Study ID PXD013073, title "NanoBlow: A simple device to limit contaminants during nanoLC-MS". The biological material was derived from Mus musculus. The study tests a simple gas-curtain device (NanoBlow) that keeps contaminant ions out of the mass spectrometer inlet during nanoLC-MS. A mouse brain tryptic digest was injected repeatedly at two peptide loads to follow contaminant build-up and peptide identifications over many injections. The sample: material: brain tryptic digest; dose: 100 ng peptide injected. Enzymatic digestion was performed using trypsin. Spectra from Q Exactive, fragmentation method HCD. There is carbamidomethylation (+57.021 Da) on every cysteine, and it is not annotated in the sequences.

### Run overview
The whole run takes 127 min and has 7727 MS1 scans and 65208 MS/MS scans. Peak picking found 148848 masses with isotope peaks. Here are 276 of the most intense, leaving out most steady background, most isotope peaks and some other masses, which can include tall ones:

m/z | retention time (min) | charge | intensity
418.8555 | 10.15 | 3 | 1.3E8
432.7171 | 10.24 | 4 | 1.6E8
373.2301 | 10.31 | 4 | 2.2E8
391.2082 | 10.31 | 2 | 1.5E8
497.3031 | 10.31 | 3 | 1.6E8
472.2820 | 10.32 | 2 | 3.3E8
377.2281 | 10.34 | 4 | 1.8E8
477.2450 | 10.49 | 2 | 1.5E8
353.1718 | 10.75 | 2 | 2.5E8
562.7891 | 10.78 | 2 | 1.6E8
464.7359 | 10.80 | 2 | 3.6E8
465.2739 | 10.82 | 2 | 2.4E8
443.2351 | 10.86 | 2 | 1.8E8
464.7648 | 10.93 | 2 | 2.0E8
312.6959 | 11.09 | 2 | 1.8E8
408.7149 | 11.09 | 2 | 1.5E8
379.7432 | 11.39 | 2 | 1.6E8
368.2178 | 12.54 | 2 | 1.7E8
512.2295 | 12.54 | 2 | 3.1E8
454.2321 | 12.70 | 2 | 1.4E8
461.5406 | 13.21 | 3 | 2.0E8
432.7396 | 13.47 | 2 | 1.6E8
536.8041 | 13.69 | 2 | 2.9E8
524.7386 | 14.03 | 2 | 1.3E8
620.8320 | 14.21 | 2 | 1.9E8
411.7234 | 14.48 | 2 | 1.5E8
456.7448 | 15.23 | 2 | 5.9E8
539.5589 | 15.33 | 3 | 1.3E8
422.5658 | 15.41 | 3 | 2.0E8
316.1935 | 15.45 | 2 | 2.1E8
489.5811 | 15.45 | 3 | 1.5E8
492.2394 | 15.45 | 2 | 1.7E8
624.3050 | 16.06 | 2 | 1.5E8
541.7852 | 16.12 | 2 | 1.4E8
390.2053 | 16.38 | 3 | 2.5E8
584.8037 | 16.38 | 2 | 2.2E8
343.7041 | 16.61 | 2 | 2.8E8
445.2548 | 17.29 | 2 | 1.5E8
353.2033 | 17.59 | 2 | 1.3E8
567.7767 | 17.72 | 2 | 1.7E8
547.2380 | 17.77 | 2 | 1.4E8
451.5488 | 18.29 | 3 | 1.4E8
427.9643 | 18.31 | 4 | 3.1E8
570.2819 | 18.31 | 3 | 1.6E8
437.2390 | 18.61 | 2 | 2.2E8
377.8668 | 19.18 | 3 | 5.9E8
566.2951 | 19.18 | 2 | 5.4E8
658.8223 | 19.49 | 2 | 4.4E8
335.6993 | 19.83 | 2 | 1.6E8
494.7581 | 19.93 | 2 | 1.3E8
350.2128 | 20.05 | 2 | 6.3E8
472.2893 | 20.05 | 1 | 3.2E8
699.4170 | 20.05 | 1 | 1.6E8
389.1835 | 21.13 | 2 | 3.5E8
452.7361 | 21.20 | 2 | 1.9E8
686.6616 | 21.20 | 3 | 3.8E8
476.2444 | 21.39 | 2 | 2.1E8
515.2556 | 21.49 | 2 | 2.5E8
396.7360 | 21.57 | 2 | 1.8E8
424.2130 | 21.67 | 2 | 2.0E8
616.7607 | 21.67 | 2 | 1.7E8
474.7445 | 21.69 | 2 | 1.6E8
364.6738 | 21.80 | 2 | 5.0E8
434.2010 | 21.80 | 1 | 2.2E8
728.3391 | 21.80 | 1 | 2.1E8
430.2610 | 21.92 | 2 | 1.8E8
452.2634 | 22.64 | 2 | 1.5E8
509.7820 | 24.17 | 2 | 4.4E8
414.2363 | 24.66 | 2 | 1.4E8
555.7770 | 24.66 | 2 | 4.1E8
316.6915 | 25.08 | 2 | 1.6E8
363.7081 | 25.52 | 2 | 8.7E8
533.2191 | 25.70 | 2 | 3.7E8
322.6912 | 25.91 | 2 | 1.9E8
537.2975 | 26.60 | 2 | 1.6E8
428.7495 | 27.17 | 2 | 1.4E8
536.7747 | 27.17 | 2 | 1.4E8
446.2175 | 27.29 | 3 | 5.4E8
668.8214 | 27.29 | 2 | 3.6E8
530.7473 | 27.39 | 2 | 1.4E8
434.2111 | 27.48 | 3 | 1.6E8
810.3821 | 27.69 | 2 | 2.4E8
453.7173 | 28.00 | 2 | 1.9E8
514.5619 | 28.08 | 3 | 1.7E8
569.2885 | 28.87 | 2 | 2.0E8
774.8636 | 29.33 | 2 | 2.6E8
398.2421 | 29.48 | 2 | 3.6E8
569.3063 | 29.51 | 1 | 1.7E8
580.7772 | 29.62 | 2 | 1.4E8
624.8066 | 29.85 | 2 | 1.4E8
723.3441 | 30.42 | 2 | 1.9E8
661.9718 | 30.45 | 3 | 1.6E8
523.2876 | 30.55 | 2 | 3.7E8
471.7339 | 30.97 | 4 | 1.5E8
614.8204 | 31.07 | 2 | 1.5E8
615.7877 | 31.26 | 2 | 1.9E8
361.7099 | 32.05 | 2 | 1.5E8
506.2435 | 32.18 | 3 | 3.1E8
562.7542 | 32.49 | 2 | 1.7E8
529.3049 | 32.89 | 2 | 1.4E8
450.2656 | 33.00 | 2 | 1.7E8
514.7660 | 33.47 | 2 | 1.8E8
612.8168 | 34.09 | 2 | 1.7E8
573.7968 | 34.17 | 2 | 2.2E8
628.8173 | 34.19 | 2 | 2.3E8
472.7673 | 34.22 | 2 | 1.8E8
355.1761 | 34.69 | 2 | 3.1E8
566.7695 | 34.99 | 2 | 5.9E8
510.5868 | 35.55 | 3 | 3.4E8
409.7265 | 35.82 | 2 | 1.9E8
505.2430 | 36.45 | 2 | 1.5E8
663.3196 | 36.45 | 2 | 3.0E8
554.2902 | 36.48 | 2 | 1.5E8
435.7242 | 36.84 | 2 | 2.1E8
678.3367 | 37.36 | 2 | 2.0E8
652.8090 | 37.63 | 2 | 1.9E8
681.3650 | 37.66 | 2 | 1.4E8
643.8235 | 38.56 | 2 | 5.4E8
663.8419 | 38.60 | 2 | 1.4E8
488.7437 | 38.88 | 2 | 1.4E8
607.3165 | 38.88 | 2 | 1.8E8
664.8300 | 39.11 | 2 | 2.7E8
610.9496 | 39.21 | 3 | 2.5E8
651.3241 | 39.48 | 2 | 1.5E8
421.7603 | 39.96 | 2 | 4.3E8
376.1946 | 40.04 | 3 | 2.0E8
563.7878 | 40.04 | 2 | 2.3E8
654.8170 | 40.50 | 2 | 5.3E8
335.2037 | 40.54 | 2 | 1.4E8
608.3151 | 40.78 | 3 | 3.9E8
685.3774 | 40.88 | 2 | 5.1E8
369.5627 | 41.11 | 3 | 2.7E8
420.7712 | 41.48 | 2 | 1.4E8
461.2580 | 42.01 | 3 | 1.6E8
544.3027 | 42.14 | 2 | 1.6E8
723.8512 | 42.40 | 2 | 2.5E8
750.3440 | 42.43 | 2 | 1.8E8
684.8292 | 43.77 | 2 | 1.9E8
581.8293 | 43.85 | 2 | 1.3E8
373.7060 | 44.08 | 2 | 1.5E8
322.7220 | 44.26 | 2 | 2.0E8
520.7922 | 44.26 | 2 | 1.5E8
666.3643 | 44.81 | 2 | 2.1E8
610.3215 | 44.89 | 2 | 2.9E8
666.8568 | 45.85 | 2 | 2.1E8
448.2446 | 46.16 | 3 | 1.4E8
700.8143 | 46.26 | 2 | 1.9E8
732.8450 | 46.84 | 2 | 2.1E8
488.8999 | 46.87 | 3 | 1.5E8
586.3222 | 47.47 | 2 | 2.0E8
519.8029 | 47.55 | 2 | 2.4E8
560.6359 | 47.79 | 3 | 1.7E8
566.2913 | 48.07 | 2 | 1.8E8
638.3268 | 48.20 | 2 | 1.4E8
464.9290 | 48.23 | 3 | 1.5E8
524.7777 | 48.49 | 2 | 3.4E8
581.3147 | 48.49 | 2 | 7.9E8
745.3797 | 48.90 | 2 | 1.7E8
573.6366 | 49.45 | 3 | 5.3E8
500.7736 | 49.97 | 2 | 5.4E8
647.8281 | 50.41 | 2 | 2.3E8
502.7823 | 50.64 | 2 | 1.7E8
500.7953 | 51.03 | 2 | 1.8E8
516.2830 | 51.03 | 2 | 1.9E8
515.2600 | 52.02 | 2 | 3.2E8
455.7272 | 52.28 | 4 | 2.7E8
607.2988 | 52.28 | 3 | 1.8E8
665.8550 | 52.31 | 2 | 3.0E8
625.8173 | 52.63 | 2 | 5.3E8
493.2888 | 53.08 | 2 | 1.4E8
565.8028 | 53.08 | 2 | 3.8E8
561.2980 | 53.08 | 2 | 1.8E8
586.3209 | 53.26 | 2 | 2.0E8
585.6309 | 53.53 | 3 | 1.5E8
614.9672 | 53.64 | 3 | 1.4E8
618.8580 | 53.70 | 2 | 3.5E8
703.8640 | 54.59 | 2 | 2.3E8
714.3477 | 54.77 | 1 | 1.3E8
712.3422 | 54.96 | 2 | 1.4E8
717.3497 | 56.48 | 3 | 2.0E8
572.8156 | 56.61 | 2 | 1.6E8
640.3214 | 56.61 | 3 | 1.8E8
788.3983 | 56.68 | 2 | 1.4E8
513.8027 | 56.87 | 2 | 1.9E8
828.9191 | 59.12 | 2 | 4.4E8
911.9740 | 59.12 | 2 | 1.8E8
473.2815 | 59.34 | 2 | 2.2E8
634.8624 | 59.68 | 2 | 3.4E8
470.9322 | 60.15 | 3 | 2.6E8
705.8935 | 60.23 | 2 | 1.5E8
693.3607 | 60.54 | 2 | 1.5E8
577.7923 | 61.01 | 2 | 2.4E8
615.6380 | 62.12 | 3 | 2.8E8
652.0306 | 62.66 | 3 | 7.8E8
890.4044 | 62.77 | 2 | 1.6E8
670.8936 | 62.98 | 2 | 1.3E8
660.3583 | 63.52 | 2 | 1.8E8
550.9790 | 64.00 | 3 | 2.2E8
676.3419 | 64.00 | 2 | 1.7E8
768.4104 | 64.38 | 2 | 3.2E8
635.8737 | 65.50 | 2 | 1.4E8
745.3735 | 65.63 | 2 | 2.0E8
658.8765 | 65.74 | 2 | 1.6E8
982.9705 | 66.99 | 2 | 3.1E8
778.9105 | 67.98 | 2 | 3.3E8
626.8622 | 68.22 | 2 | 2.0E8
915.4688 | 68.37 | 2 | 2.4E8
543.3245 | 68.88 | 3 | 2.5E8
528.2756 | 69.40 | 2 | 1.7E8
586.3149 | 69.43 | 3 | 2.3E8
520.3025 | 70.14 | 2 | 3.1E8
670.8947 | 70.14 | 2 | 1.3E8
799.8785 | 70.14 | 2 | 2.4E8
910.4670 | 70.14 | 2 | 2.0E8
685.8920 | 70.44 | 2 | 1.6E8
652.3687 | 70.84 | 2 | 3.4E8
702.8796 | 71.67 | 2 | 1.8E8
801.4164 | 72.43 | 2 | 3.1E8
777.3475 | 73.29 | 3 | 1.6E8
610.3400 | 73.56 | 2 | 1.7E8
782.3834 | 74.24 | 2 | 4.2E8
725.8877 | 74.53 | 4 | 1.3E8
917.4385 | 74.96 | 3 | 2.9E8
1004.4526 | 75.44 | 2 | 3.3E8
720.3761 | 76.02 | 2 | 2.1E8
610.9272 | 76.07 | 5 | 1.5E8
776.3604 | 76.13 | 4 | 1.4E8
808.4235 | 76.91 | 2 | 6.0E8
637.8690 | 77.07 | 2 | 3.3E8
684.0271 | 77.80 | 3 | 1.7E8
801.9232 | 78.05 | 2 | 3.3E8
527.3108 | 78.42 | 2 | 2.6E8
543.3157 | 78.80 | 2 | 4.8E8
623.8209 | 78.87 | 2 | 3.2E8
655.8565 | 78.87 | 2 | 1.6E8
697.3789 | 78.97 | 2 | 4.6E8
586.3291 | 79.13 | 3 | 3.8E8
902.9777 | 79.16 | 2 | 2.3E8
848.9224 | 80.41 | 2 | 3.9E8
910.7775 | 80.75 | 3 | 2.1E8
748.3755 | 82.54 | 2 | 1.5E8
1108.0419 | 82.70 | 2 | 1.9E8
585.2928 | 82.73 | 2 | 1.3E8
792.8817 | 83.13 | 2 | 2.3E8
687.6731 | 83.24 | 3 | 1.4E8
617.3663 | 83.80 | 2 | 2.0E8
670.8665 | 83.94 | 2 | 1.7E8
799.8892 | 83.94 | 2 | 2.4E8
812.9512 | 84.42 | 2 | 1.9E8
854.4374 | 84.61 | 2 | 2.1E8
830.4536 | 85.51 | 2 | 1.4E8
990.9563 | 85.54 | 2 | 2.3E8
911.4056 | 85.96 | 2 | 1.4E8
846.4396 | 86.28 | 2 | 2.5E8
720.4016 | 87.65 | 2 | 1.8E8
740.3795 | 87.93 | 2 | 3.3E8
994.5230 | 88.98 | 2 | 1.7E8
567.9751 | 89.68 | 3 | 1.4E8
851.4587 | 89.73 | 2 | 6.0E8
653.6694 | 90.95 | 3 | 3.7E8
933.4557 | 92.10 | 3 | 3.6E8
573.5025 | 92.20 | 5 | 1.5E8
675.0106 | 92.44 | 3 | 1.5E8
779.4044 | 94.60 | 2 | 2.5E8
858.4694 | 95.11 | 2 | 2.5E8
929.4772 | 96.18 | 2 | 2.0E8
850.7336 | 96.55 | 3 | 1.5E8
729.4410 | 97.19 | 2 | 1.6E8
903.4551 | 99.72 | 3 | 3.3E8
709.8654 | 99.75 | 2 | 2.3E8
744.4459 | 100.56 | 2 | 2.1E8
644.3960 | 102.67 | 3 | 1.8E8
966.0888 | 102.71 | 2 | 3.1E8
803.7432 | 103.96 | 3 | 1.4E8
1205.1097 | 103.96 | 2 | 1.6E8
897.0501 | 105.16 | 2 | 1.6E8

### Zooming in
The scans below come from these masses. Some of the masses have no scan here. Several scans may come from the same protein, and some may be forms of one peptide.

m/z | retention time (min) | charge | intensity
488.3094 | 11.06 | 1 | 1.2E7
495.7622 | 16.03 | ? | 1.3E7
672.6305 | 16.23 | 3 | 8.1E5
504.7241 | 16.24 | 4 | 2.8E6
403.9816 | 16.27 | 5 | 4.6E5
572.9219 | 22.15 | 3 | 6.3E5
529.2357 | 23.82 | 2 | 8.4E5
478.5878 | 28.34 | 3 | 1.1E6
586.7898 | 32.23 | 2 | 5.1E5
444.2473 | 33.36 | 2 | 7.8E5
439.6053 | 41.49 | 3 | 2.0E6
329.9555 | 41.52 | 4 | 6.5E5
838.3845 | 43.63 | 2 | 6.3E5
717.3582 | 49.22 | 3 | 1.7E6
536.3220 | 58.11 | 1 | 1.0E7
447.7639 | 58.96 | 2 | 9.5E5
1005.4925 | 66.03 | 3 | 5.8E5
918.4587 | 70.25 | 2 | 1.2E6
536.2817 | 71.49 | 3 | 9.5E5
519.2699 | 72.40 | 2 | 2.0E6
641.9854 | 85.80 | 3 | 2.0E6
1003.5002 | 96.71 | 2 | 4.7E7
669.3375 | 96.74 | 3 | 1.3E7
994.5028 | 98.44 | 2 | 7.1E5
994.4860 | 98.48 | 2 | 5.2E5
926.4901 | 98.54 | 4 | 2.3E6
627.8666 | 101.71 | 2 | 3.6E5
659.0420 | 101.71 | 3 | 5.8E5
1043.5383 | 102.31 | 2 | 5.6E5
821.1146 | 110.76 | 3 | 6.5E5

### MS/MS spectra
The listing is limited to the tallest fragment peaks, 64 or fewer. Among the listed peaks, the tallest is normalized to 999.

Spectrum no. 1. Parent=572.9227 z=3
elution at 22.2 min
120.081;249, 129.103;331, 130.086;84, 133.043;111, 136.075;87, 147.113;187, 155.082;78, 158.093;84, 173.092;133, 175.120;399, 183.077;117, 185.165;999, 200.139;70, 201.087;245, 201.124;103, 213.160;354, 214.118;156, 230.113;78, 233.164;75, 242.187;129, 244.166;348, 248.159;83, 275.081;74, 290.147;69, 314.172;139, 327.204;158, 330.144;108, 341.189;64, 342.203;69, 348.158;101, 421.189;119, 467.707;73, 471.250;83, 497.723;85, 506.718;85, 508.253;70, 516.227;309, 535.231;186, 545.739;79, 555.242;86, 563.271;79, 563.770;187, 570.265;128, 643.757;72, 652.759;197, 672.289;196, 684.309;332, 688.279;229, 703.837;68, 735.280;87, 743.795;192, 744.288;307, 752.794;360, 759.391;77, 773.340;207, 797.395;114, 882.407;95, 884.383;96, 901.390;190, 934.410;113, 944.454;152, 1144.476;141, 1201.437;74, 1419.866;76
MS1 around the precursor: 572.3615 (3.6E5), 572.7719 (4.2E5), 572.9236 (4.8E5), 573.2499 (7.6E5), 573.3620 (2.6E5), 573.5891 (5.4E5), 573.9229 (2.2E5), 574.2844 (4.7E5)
Fragment annotation: 175.120 [y1], 290.147 [y2], 421.189 [y3], 535.231 [y4], 672.289 [y5], 773.340 [y6], 901.390 [y7], 1144.476 [y9], 652.759 [y10^2+], 688.279 [y11^2+], 752.794 [y12^2+], 213.160 [b2], 342.203 [b3], 158.093 [y1-17], 506.718 [y8-18^2+], 643.757 [y10-18^2+], 743.795 [y12-18^2+], 744.288 [y12-17^2+], 185.165 [a2], 173.092 [internal EA-28], 183.077 [internal EA-18], 201.087 [internal EA], 230.113 [internal QT], 275.081 [internal CN], 133.043 [Imm-C(cam)]
Possible peptides:
1) LVEACNEQTHNMDR	confident
From: Myotubularin-related protein 9 (Mtmr9, Q9Z2D0)

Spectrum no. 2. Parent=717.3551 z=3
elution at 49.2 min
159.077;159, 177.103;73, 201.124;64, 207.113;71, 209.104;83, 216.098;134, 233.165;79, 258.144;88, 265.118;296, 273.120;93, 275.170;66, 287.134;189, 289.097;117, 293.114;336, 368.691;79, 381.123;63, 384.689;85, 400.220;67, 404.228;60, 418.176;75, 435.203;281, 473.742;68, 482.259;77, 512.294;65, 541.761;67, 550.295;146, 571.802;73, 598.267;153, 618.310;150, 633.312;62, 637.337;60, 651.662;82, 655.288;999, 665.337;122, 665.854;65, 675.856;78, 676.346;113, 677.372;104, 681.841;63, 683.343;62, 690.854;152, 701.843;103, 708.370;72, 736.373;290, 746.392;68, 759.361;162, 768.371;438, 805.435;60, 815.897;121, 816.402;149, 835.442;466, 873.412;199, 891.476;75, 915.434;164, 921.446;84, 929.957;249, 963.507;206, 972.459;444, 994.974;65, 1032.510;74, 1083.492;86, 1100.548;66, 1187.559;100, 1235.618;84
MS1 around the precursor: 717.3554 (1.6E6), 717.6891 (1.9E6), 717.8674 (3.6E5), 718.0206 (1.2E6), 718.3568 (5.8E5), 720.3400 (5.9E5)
Fragment annotation: 275.170 [y2], 435.203 [y3], 598.267 [y4], 655.288 [y5], 768.371 [y6], 384.689 [y6^2+], 915.434 [y7], 972.459 [y8], 1187.559 [y10], 159.077 [b2], 287.134 [b3], 400.220 [b4], 665.337 [b6], 736.373 [b7], 368.691 [b7^2+], 835.442 [b8], 963.507 [b9], 482.259 [b9^2+], 1235.618 [b12], 618.310 [b12^2+], 258.144 [y2-17], 418.176 [y3-17], 1083.492 [y9-17], 473.742 [b9-17^2+], 1032.510 [b10-18], 637.337 [a6], 209.104 [internal HA], 216.098 [internal QS], 273.120 [internal SQG], 289.097 [internal CQ], 381.123 [internal GYC]
Possible peptides:
1) SAQLQHAVQSQGFIGYCQK	confident
From: Protein transport protein Sec31A (Sec31a, Q3UPL0)

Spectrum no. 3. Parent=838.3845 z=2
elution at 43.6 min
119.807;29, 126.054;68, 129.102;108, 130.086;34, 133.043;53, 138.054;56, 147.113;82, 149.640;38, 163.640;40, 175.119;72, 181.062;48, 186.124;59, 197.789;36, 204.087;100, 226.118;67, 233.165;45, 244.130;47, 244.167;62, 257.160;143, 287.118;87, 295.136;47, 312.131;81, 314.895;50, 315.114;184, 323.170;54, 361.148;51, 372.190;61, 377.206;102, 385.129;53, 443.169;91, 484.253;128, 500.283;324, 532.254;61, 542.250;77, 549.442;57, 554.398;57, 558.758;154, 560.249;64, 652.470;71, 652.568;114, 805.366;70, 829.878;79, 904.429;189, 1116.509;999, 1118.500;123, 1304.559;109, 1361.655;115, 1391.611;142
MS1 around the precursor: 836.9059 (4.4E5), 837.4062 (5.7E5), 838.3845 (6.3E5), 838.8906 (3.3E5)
Fragment annotation: 175.119 [y1], 805.366 [y7], 904.429 [y8], 1116.509 [y10], 558.758 [y10^2+], 1391.611 [y13], 372.190 [b5], 560.249 [b7], 532.254 [a7], 226.118 [internal GVS-18], 244.130 [internal GVS], 133.043 [Imm-C(cam)]
Possible peptides:
1) AGGVSGMPDVCSQTGPR	probable
From: Aspartate beta-hydroxylase domain-containing protein 1 (Asphd1, Q2TA57)

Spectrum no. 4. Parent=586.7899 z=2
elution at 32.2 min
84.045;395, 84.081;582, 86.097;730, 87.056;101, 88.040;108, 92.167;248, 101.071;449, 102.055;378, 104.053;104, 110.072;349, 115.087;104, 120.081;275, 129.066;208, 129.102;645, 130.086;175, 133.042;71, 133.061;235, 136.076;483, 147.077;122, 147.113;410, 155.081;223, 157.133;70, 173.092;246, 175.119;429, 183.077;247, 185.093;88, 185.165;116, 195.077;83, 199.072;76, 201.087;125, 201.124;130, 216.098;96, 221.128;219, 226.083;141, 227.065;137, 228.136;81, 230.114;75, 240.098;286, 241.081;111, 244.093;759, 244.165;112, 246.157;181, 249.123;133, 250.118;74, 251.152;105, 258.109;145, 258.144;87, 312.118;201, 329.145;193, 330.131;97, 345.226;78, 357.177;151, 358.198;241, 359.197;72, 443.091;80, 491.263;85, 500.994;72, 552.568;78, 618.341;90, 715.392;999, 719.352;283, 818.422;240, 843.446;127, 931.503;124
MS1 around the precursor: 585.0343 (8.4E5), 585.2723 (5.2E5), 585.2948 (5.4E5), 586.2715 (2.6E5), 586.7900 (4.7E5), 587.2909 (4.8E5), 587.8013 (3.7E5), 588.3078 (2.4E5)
Fragment annotation: 175.119 [y1], 246.157 [y2], 345.226 [y3], 618.341 [y5], 715.392 [y6], 358.198 [y6^2+], 843.446 [y7], 201.087 [b2], 330.131 [b3], 183.077 [b2-18], 312.118 [b3-18], 102.055 [a1], 173.092 [a2], 329.145 [internal AEQ], 84.045 [Imm-E-18], 86.097 [Imm-L/I], 101.071 [Imm-Q], 133.042 [Imm-C(cam)]
Possible peptides:
1) EAEQPCLVAR	confident
From: Opioid growth factor receptor (Ogfr, Q99PG2)

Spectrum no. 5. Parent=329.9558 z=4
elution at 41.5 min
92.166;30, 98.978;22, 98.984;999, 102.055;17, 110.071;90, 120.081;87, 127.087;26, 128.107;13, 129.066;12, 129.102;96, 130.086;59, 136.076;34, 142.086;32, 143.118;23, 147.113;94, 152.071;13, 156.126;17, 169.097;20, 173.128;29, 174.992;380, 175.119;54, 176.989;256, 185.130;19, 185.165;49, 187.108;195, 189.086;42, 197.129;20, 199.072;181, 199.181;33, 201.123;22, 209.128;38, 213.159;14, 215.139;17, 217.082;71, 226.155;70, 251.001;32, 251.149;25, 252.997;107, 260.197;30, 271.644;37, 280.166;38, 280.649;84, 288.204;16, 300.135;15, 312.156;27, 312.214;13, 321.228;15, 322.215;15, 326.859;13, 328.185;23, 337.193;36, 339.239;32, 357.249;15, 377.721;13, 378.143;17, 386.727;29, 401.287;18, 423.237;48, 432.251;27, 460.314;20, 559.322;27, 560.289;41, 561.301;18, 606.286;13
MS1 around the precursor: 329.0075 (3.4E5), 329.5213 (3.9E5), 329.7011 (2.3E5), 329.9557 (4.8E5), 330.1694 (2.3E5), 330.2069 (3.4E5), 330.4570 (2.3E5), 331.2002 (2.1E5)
Fragment annotation: 147.113 [y1], 260.197 [y2], 312.214 [y5^2+], 326.859 [y8^3+], 226.155 [b2], 339.239 [b3], 129.102 [y1-18], 130.086 [y1-17], 432.251 [y7-18^2+], 209.128 [b2-17], 321.228 [b3-18], 322.215 [b3-17], 102.055 [Imm-E], 110.071 [Imm-H]
Possible peptides:
1) KPIPEEHLILK	probable
From: Protein transport protein Sec31A (Sec31a, Q3UPL0)

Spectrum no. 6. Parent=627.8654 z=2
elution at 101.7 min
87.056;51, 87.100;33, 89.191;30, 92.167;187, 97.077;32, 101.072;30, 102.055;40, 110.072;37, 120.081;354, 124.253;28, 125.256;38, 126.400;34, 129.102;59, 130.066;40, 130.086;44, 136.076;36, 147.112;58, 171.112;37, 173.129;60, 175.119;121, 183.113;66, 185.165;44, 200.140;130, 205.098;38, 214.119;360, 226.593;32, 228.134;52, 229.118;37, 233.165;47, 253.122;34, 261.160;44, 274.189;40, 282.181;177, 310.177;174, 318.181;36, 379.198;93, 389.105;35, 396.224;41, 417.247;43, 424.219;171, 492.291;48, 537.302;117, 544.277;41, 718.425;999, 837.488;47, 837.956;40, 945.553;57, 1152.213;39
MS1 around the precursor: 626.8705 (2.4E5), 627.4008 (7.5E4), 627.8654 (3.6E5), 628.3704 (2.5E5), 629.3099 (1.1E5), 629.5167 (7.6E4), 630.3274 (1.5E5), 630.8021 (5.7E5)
Fragment annotation: 175.119 [y1], 274.189 [y2], 718.425 [y6], 945.553 [y8], 310.177 [b3], 424.219 [b4], 537.302 [b5], 183.113 [a2], 282.181 [a3], 396.224 [a4], 200.140 [internal NI-28], 214.119 [internal VN], 228.134 [internal NI], 233.165 [internal FI-28], 261.160 [internal FI], 87.056 [Imm-N], 120.081 [Imm-F]
Possible peptides:
1) Q[-17.0265]VVNIPSFIVR	unlikely
2) QVVN[-17.0265]IPSFIVR	unlikely
Same sequence; the site is what is uncertain.
From: Small ribosomal subunit protein uS4 (Rps9, Q6ZWN5), if the peptide is right

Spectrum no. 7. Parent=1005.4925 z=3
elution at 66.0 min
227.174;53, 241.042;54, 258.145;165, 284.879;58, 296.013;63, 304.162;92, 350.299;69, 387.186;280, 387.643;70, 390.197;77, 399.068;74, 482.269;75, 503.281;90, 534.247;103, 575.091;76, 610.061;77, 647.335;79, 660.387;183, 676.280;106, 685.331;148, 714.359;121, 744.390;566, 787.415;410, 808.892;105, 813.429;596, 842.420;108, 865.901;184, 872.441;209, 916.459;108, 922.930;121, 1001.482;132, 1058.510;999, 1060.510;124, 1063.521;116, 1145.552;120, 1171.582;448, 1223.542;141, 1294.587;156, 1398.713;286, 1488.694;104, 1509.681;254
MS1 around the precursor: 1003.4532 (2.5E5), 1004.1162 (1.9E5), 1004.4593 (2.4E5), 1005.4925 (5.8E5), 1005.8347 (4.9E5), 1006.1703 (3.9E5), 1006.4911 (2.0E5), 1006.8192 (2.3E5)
Fragment annotation: 304.162 [y2], 534.247 [y4], 647.335 [y5], 744.390 [y6], 872.441 [y7], 1001.482 [y8], 1058.510 [y9], 1171.582 [y10], 1398.713 [y13], 714.359 [b6], 813.429 [b7], 1488.694 [b14], 808.892 [b16^2+], 865.901 [b18^2+], 1063.521 [b22-17^2+], 227.174 [internal LL], 685.331 [internal PSLCQV]
Possible peptides:
1) KPSLCQVPSTSSTDGAGGLLGEQPLTEER	probable
From: Rho GTPase-activating protein 39 (Arhgap39, P59281)

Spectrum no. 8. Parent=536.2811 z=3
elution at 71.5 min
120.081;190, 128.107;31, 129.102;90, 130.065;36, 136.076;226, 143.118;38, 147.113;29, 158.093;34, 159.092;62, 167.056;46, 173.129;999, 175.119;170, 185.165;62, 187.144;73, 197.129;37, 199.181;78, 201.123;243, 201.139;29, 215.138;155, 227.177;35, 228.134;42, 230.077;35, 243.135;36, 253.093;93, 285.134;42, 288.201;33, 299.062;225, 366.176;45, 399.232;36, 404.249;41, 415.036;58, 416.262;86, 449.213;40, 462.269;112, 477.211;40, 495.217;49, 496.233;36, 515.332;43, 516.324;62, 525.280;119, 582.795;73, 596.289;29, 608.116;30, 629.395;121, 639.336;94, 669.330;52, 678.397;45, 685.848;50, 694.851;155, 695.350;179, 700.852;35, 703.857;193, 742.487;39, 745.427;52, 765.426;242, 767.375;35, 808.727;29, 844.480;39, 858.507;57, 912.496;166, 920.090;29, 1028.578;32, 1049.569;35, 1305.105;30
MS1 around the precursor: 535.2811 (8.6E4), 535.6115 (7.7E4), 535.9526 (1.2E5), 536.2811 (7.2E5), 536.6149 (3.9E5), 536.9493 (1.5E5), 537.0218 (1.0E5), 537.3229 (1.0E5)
Fragment annotation: 175.119 [y1], 288.201 [y2], 416.262 [y3], 515.332 [y4], 678.397 [y5], 765.426 [y6], 912.496 [y7], 525.280 [y8^2+], 582.795 [y9^2+], 639.336 [y10^2+], 703.857 [y11^2+], 201.123 [b2], 596.289 [b10^2+], 158.093 [y1-17], 399.232 [y3-17], 694.851 [y11-18^2+], 173.129 [a2], 215.138 [internal LE-28], 228.134 [internal VQ], 243.135 [internal LE], 253.093 [internal DH], 285.134 [internal HF], 366.176 [internal LDH], 495.217 [internal ELDH], 120.081 [Imm-F], 136.076 [Imm-Y], 695.350 [y11-18^2+ M+1]
Possible peptides:
1) SLELDHFSYVQLR	confident
From: Calmin (Clmn, Q8C5W0)

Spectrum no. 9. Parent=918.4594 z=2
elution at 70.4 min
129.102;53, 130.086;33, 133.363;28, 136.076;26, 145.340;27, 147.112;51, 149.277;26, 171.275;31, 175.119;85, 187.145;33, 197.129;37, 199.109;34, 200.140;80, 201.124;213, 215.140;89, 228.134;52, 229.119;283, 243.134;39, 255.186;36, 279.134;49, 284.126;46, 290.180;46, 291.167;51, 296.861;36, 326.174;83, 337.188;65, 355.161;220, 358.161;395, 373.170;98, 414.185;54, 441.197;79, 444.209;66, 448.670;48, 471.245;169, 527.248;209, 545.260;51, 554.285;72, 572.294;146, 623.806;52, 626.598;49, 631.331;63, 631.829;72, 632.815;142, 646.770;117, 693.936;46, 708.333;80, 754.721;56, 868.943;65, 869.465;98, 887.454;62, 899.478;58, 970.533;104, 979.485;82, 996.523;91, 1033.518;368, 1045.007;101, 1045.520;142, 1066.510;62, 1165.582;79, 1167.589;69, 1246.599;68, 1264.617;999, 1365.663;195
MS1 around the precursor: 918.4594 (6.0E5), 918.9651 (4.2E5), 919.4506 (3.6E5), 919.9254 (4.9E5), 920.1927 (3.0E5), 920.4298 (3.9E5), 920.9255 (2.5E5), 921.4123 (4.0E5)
Fragment annotation: 147.112 [y1], 291.167 [y3], 708.333 [y7], 979.485 [y10], 1066.510 [y11], 1264.617 [y13], 632.815 [y13^2+], 1365.663 [y14], 229.119 [b2], 358.161 [b3], 471.245 [b4], 572.294 [b5], 129.102 [y1-18], 130.086 [y1-17], 1246.599 [y13-18], 623.806 [y13-18^2+], 554.285 [b5-18], 201.124 [a2], 187.145 [internal LT-28], 197.129 [internal LT-18], 199.109 [internal TP], 215.140 [internal LT], 243.134 [internal LE], 444.209 [internal PTSGT]
Possible peptides:
1) DLELTPTSGTLCGSLSGK	confident
From: MAGUK p55 subfamily member 2 (Mpp2, Q9WV34)

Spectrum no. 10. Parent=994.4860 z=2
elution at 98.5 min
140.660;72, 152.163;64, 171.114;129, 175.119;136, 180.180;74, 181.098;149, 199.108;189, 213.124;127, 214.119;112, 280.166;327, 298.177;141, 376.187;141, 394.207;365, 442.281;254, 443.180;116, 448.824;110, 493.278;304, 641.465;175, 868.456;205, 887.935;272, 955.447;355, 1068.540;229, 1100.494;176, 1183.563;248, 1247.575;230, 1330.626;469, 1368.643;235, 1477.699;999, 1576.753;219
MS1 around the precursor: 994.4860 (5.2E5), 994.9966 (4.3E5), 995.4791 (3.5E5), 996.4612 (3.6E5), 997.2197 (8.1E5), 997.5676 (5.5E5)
Fragment annotation: 175.119 [y1], 442.281 [y4], 955.447 [y9], 1068.540 [y10], 1183.563 [y11], 1330.626 [y12], 1477.699 [y13], 1576.753 [y14], 887.935 [y16^2+], 214.119 [b2], 394.207 [b4-18], 493.278 [b5-18], 171.114 [internal LG], 181.098 [internal PT-18], 199.108 [internal PT], 280.166 [internal PTV-18], 298.177 [internal PTV], 376.187 [internal FDI]
Possible peptides:
1) VNPTVFFDITAD[-18.0106]DEPLGR	unlikely
2) VNPTVFFDITADD[-18.0106]EPLGR	unlikely
3) VNPTVFFDIT[-18.0106]ADDEPLGR	unlikely
4) VNPTVFFDITADDE[-18.0106]PLGR	unlikely
Same sequence; the site is what is uncertain.
From: Peptidyl-prolyl cis-trans isomerase A (Ppia, P17742)

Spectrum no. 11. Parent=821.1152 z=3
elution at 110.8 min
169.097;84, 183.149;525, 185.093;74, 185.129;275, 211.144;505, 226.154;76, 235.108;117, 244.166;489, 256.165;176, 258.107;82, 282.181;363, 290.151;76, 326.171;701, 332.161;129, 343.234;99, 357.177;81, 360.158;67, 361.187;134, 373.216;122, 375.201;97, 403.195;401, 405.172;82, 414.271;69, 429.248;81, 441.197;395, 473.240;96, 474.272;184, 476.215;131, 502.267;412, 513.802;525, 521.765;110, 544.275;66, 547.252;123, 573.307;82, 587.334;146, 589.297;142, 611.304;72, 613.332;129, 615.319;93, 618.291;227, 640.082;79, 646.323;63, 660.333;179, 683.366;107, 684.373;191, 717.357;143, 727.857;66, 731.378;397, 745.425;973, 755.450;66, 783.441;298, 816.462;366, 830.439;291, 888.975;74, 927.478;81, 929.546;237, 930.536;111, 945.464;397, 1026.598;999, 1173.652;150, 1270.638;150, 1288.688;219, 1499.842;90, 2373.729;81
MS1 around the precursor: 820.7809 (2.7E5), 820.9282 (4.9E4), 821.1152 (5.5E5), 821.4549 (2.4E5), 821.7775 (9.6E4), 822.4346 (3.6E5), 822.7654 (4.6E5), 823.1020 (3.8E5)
Fragment annotation: no assignments
Possible peptides: unidentified

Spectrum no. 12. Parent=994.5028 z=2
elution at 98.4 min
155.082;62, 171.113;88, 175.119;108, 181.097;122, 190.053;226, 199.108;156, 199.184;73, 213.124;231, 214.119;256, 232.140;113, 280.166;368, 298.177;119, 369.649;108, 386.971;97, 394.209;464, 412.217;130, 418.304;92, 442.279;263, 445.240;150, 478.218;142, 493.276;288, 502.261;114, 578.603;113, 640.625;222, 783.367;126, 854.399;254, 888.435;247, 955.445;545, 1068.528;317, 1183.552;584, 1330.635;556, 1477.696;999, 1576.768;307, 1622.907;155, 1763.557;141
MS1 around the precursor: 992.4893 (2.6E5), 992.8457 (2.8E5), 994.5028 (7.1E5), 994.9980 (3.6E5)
Fragment annotation: 175.119 [y1], 232.140 [y2], 442.279 [y4], 783.367 [y7], 854.399 [y8], 955.445 [y9], 1068.528 [y10], 1183.552 [y11], 1330.635 [y12], 1477.696 [y13], 1576.768 [y14], 214.119 [b2], 412.217 [b4], 394.209 [b4-18], 493.276 [b5-18], 171.113 [internal LG], 181.097 [internal PT-18], 199.108 [internal PT], 280.166 [internal PTV-18], 298.177 [internal PTV]
Possible peptides:
1) VNPTVFFDITAD[-18.0106]DEPLGR	possible
2) VNPTVFFDITADD[-18.0106]EPLGR	possible
3) VNPTVFFDITADDE[-18.0106]PLGR	unlikely
Same sequence; the site is what is uncertain.
From: Peptidyl-prolyl cis-trans isomerase A (Ppia, P17742)

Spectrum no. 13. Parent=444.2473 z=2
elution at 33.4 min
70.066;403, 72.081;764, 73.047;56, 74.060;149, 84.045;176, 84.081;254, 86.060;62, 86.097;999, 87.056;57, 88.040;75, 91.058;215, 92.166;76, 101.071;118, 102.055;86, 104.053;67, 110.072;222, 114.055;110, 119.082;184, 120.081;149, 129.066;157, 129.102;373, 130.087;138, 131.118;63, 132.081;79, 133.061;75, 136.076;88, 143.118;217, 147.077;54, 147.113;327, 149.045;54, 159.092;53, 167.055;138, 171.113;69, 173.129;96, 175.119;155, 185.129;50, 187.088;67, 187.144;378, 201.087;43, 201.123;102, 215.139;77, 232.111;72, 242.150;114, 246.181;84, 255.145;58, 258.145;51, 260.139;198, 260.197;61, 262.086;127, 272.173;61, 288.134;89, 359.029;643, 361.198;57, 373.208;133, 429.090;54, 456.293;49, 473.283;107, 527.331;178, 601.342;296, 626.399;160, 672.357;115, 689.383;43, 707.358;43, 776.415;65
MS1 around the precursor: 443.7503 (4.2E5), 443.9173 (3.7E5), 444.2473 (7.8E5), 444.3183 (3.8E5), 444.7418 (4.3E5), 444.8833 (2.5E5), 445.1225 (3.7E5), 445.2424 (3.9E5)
Fragment annotation: 175.119 [y1], 272.173 [y2], 456.293 [y4], 527.331 [y5], 626.399 [y6], 262.086 [b2], 255.145 [y2-17], 74.060 [a1], 242.150 [internal VAA], 70.066 [Imm-P], 72.081 [Imm-V], 86.097 [Imm-L/I]
Possible peptides:
1) TCVAAIPR	confident
From: Protein furry homolog (Fry, E9Q8I9)

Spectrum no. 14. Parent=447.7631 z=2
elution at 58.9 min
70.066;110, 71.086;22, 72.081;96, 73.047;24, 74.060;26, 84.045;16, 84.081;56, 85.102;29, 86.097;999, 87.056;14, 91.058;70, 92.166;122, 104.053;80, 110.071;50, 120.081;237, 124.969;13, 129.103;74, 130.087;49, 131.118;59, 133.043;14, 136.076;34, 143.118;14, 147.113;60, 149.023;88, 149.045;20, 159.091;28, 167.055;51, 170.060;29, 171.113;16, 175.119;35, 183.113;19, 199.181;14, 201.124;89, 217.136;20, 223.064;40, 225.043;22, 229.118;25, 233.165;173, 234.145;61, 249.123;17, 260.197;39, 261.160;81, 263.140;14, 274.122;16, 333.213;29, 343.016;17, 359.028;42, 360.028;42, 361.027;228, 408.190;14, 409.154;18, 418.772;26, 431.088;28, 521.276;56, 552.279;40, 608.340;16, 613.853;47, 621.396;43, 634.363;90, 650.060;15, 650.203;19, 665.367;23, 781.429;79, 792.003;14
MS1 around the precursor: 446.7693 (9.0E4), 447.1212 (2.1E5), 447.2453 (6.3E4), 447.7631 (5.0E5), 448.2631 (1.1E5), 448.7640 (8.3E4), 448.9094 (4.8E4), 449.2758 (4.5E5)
Fragment annotation: 147.113 [y1], 234.145 [y2], 333.213 [y3], 521.276 [y5], 634.363 [y6], 781.429 [y7], 261.160 [b2], 129.103 [y1-18], 130.087 [y1-17], 233.165 [a2], 143.118 [internal IG-28], 171.113 [internal IG], 72.081 [Imm-V], 84.081 [Imm-K-17], 86.097 [Imm-L/I], 104.053 [Imm-M], 120.081 [Imm-F]
Possible peptides:
1) LFIGMVSK	confident
From: CUGBP Elav-like family member 2 (Celf2, Q9Z0H4)

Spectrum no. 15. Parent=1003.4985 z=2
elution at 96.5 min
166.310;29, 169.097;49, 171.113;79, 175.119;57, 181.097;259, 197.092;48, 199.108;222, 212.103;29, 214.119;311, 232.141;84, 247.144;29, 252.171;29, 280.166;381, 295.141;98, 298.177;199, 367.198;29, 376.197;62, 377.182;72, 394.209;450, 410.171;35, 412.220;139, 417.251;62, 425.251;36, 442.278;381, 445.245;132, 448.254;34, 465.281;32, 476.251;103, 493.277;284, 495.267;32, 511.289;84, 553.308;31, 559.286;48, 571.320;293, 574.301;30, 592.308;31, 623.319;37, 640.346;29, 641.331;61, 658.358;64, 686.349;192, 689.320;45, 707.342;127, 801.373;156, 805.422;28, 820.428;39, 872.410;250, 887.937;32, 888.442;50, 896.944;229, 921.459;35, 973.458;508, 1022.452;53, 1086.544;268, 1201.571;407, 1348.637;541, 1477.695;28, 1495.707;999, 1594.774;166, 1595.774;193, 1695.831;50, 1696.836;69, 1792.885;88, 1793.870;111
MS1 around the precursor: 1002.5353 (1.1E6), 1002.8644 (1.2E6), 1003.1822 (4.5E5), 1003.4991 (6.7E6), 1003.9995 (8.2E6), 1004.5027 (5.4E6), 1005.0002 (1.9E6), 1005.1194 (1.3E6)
Fragment annotation: 175.119 [y1], 232.141 [y2], 442.278 [y4], 571.320 [y5], 686.349 [y6], 801.373 [y7], 872.410 [y8], 973.458 [y9], 1086.544 [y10], 1201.571 [y11], 1348.637 [y12], 1495.707 [y13], 1594.774 [y14], 1695.831 [y15], 1792.885 [y16], 896.944 [y16^2+], 214.119 [b2], 412.220 [b4], 511.289 [b5], 658.358 [b6], 805.422 [b7], 425.251 [y4-17], 553.308 [y5-18], 1477.695 [y13-18], 887.937 [y16-18^2+], 197.092 [b2-17], 394.209 [b4-18], 493.277 [b5-18], 640.346 [b6-18], 641.331 [b6-17], 171.113 [internal LG], 181.097 [internal PT-18], 199.108 [internal PT], 212.103 [internal NP], 247.144 [internal VF], 280.166 [internal PTV-18], 298.177 [internal PTV], 410.171 [internal FFD], 445.245 [internal PTVF], 707.342 [internal PTVFFD], 888.442 [y16-18^2+ M+1], 1595.774 [y14 M+1], 1696.836 [y15 M+1]
Possible peptides:
1) VNPTVFFDITADDEPLGR	confident
From: Peptidyl-prolyl cis-trans isomerase A (Ppia, P17742)

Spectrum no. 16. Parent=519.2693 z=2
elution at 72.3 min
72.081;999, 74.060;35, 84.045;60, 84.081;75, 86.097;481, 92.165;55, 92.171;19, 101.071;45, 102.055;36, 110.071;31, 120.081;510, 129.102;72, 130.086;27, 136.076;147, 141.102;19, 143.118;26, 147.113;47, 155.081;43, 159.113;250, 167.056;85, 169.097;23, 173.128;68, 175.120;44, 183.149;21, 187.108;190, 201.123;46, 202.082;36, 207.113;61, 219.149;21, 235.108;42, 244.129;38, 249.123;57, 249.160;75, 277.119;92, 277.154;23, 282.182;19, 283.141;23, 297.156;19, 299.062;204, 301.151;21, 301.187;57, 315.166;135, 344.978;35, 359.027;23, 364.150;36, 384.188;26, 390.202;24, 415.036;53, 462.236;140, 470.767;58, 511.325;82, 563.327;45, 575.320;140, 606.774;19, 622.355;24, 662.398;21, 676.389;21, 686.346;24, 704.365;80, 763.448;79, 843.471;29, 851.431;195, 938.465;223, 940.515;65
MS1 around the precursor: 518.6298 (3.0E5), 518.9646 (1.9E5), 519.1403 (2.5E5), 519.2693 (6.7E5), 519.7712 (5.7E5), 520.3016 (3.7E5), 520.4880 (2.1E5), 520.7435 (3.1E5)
Fragment annotation: 147.113 [y1], 244.129 [y2], 315.166 [y3], 462.236 [y4], 575.320 [y5], 704.365 [y6], 851.431 [y7], 938.465 [y8], 187.108 [b2], 129.102 [y1-18], 130.086 [y1-17], 297.156 [y3-18], 686.346 [y6-18], 169.097 [b2-18], 159.113 [a2], 207.113 [internal SF-28], 235.108 [internal SF], 249.123 [internal FE-28], 277.119 [internal FE], 364.150 [internal SFE], 390.202 [internal FEL], 72.081 [Imm-V], 84.045 [Imm-E-18], 84.081 [Imm-K-17], 86.097 [Imm-L/I], 102.055 [Imm-E], 120.081 [Imm-F]
Possible peptides:
1) VSFELFAD[-18.0106]K	probable
From: Peptidyl-prolyl cis-trans isomerase A (Ppia, P17742)

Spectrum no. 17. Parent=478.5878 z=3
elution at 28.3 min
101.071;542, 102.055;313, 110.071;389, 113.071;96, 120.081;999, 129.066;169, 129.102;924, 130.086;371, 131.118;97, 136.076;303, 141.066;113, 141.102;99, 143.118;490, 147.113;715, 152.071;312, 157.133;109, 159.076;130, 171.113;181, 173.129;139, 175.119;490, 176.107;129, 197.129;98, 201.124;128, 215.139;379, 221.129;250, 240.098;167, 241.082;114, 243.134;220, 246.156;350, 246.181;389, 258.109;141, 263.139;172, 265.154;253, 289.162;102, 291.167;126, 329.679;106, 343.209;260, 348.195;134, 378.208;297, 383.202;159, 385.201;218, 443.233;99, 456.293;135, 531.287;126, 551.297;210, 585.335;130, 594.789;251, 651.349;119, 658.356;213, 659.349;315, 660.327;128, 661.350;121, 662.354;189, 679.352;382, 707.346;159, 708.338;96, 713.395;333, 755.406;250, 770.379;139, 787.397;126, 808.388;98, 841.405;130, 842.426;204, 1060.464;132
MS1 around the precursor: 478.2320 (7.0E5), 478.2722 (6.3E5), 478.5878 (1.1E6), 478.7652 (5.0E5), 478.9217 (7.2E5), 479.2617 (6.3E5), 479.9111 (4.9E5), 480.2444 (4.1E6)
Fragment annotation: 175.119 [y1], 246.156 [y2], 658.356 [y6], 329.679 [y6^2+], 755.406 [y7], 378.208 [y7^2+], 383.202 [b3], 551.297 [b5], 679.352 [b6], 661.350 [b6-18], 101.071 [Imm-Q], 102.055 [Imm-E]
Possible peptides:
1) RPEPAQPPISDAR	confident
From: Actin-binding protein WASF3 (Wasf3, Q8VHI6)
Probably mixed in: IEQELPAR/2 at m/z 478.27, with 243.134 [b2], 343.209 [y3], 456.293 [y4], 585.335 [y5], 713.395 [y6]

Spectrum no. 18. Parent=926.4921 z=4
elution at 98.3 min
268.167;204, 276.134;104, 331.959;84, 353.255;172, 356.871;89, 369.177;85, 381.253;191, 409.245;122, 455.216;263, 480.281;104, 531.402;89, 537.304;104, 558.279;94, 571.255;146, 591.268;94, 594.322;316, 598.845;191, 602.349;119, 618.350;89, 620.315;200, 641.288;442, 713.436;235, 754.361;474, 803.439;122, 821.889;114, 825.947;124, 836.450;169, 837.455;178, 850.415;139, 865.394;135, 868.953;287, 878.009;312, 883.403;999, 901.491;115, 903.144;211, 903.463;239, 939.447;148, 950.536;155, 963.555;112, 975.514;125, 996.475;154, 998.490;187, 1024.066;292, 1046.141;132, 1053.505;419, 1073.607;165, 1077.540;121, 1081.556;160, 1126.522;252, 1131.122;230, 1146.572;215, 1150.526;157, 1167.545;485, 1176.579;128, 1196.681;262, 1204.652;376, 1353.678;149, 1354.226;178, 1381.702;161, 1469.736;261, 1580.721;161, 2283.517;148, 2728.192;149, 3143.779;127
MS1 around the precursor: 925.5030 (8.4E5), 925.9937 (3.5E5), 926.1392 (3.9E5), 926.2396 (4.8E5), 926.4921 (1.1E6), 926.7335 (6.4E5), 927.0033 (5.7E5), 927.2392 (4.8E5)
Fragment annotation: 409.245 [y3], 480.281 [y4], 537.304 [y5], 594.322 [y6], 754.361 [y7], 883.403 [y8], 996.475 [y9], 1053.505 [y10], 1167.545 [y11], 713.436 [b6], 975.514 [b8], 1204.652 [b10], 878.009 [b15^2+], 1024.066 [b17^2+], 1073.607 [b18^2+], 1131.122 [b19^2+], 803.439 [b20^3+], 1354.226 [b23^2+], 903.144 [b23^3+], 865.394 [y8-18], 1150.526 [y11-17], 950.536 [b16-18^2+], 276.134 [internal FQ]
Possible peptides:
1) LNKPFLFDTKPLIVQYEVN[+0.9840]FQNGIECGGAYVK	probable
From: Calnexin (Canx, P35564)

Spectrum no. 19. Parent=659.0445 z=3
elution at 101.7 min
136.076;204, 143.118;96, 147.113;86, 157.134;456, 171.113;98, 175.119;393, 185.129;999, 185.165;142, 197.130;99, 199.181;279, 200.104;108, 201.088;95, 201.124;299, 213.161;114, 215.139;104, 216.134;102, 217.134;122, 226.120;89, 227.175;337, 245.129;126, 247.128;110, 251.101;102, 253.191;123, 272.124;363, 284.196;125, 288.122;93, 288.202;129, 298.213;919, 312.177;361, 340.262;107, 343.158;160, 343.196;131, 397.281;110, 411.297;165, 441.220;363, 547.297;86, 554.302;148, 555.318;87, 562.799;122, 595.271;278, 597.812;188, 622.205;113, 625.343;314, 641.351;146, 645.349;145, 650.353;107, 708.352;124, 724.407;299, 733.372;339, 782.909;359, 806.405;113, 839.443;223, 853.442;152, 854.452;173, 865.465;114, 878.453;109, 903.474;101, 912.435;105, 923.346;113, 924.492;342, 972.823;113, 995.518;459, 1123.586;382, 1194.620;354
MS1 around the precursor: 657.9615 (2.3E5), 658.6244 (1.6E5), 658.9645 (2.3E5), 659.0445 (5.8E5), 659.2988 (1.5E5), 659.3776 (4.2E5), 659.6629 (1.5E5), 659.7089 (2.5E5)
Fragment annotation: 175.119 [y1], 312.177 [y2], 441.220 [y3], 554.302 [y4], 625.343 [y5], 724.407 [y6], 853.442 [y7], 924.492 [y8], 995.518 [y9], 1123.586 [y10], 1194.620 [y11], 597.812 [y11^2+], 733.372 [y14^2+], 782.909 [y15^2+], 839.443 [y16^2+], 185.129 [b2], 298.213 [b3], 411.297 [b4], 157.134 [a2], 143.118 [internal VA-28], 171.113 [internal VA], 185.165 [internal LV-28], 199.181 [internal LL-28], 200.104 [internal AQ], 201.088 [internal AE], 213.161 [internal LV], 227.175 [internal LL], 272.124 [internal VGD], 284.196 [internal VAI], 343.158 [internal GDVA]
Possible peptides:
1) ALLLVGDVAQAAEVAIEHR	confident
From: Vacuolar protein sorting-associated protein 16 homolog (Vps16, Q920Q4)

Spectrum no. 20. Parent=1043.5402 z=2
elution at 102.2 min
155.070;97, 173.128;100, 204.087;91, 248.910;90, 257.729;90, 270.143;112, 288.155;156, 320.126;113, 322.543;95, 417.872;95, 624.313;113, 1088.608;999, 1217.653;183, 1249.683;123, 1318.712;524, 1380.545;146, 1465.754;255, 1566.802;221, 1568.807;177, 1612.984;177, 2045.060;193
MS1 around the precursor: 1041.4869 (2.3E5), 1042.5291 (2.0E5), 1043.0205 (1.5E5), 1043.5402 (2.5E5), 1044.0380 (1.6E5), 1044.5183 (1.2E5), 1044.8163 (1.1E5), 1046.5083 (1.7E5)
Fragment annotation: 1088.608 [y9], 1217.653 [y10], 1318.712 [y11], 1465.754 [y12], 1566.802 [y13], 288.155 [b3], 270.143 [b3-18], 173.128 [a2], 320.126 [internal SMT]
Possible peptides:
1) SISMTTFTEPEVLFLQSR	probable
From: Arf-GAP domain and FG repeat-containing protein 2 (Agfg2, Q80WC7)

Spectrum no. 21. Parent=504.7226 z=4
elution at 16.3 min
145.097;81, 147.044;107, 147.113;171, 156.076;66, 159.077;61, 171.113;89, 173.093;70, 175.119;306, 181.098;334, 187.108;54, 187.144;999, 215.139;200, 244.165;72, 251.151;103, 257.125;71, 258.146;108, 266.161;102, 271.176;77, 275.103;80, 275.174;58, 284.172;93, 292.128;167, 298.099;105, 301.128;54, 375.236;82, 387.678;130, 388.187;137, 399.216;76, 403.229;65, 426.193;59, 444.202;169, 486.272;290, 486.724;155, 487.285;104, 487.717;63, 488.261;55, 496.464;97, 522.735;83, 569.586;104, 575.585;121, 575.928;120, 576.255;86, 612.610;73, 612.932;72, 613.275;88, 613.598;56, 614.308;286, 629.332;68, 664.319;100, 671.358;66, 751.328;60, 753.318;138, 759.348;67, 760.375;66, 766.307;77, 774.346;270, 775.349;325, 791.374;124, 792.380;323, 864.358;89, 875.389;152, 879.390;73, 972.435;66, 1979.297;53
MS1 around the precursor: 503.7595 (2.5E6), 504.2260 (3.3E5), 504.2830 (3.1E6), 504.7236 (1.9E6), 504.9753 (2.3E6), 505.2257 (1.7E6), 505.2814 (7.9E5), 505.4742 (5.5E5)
Fragment annotation: 147.113 [y1], 284.172 [y2], 444.202 [y3], 614.308 [y5], 774.346 [y6], 387.678 [y6^2+], 875.389 [y7], 972.435 [y8], 486.724 [y8^2+], 575.585 [y15^3+], 292.128 [b2], 266.161 [y2-18], 426.193 [y3-18], 275.103 [b2-17]
Possible peptides:
1) YQGEHKDDAPTCGICHK	confident
From: Regulating synaptic membrane exocytosis protein 1 (Rims1, Q99NE5)

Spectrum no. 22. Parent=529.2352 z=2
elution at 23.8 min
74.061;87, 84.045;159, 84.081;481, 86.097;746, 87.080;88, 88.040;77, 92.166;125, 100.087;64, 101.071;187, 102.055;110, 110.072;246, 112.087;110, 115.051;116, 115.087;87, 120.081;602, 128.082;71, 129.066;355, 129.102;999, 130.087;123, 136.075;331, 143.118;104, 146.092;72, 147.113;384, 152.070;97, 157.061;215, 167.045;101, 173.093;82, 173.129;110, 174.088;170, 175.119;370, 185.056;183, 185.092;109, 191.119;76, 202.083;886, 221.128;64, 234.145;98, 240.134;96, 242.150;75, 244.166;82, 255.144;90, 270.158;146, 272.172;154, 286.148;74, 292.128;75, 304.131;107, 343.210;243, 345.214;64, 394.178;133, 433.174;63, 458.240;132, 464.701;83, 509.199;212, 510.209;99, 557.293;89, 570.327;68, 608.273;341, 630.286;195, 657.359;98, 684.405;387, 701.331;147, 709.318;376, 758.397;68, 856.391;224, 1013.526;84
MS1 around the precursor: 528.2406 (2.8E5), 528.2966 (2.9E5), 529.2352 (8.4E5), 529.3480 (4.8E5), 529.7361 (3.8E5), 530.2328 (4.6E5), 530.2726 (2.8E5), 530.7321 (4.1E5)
Fragment annotation: 147.113 [y1], 234.145 [y2], 394.178 [y3], 509.199 [y4], 608.273 [y5], 709.318 [y6], 856.391 [y7], 202.083 [b2], 129.102 [y1-18], 130.087 [y1-17], 185.056 [b2-17], 433.174 [b4-17], 174.088 [a2], 74.061 [Imm-T], 84.081 [Imm-K-17], 88.040 [Imm-D], 120.081 [Imm-F]
Possible peptides:
1) NSFTVDCSK	likely
2) SNFTVDCSK	unlikely
Another sequence also explains some of the peaks.

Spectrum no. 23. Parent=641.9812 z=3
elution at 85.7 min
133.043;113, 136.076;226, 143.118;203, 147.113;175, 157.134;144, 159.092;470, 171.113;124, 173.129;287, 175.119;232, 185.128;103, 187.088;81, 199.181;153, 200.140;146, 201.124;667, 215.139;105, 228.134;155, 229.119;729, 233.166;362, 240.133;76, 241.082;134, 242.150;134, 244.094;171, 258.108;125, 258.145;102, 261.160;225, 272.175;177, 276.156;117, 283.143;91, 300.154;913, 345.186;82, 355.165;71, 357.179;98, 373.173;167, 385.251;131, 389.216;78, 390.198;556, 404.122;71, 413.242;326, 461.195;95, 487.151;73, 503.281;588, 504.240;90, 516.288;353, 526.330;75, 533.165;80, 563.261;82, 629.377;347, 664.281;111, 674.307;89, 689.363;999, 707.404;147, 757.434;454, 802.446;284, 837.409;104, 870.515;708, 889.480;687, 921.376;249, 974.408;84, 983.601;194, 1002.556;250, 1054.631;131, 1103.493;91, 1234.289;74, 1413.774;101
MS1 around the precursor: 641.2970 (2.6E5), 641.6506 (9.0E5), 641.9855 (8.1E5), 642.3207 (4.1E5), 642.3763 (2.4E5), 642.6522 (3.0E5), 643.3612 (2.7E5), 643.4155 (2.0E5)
Fragment annotation: no assignments
Possible peptides: unidentified

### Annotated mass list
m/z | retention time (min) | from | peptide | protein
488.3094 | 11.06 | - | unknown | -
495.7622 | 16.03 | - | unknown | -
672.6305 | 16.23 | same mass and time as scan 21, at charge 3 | YQGEHKDDAPTCGICHK | Rims1
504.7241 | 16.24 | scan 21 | YQGEHKDDAPTCGICHK | Rims1
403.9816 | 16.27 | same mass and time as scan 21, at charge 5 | YQGEHKDDAPTCGICHK | Rims1
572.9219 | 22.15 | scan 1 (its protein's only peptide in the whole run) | LVEACNEQTHNMDR | Mtmr9 (rests on one peptide)
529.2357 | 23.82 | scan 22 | NSFTVDCSK (uncertain) | -
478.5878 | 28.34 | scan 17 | RPEPAQPPISDAR | Wasf3
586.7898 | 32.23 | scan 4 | EAEQPCLVAR | Ogfr
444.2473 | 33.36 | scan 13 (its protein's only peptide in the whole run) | TCVAAIPR | Fry (rests on one peptide)
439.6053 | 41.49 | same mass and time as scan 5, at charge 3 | KPIPEEHLILK | Sec31a
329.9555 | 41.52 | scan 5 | KPIPEEHLILK | Sec31a
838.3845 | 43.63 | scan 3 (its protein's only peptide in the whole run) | AGGVSGMPDVCSQTGPR | Asphd1 (rests on one peptide)
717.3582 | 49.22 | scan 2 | SAQLQHAVQSQGFIGYCQK | Sec31a
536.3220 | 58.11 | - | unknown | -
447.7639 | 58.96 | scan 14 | LFIGMVSK | Celf2
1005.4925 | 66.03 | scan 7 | KPSLCQVPSTSSTDGAGGLLGEQPLTEER | Arhgap39
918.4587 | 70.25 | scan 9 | DLELTPTSGTLCGSLSGK | Mpp2
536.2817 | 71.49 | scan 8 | SLELDHFSYVQLR | Clmn
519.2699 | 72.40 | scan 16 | VSFELFAD[-18.0106]K | Ppia
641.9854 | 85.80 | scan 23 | unknown | -
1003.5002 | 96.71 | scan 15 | VNPTVFFDITADDEPLGR | Ppia
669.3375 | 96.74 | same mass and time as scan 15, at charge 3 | VNPTVFFDITADDEPLGR | Ppia
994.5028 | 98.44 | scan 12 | VNPTVFFDITAD[-18.0106]DEPLGR (site uncertain) | Ppia
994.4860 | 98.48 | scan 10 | VNPTVFFDITAD[-18.0106]DEPLGR (site uncertain) | Ppia
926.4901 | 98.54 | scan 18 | LNKPFLFDTKPLIVQYEVN[+0.9840]FQNGIECGGAYVK | Canx
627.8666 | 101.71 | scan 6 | Q[-17.0265]VVNIPSFIVR (only a guess) | Rps9, if the peptide is right
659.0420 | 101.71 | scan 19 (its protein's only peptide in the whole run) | ALLLVGDVAQAAEVAIEHR | Vps16 (rests on one peptide)
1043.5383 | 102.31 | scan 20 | SISMTTFTEPEVLFLQSR | Agfg2
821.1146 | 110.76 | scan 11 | unknown | -

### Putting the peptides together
- Scans 2 and 5: 2 peptides of Protein transport protein Sec31A (Sec31a, Q3UPL0). These scans cover residues 441-459 and 1120-1130 of its 1230 residues.
- Scans 10, 12, 15 and 16: 2 peptides of Peptidyl-prolyl cis-trans isomerase A (Ppia, P17742). These scans cover residues 2-28 of its 164 residues.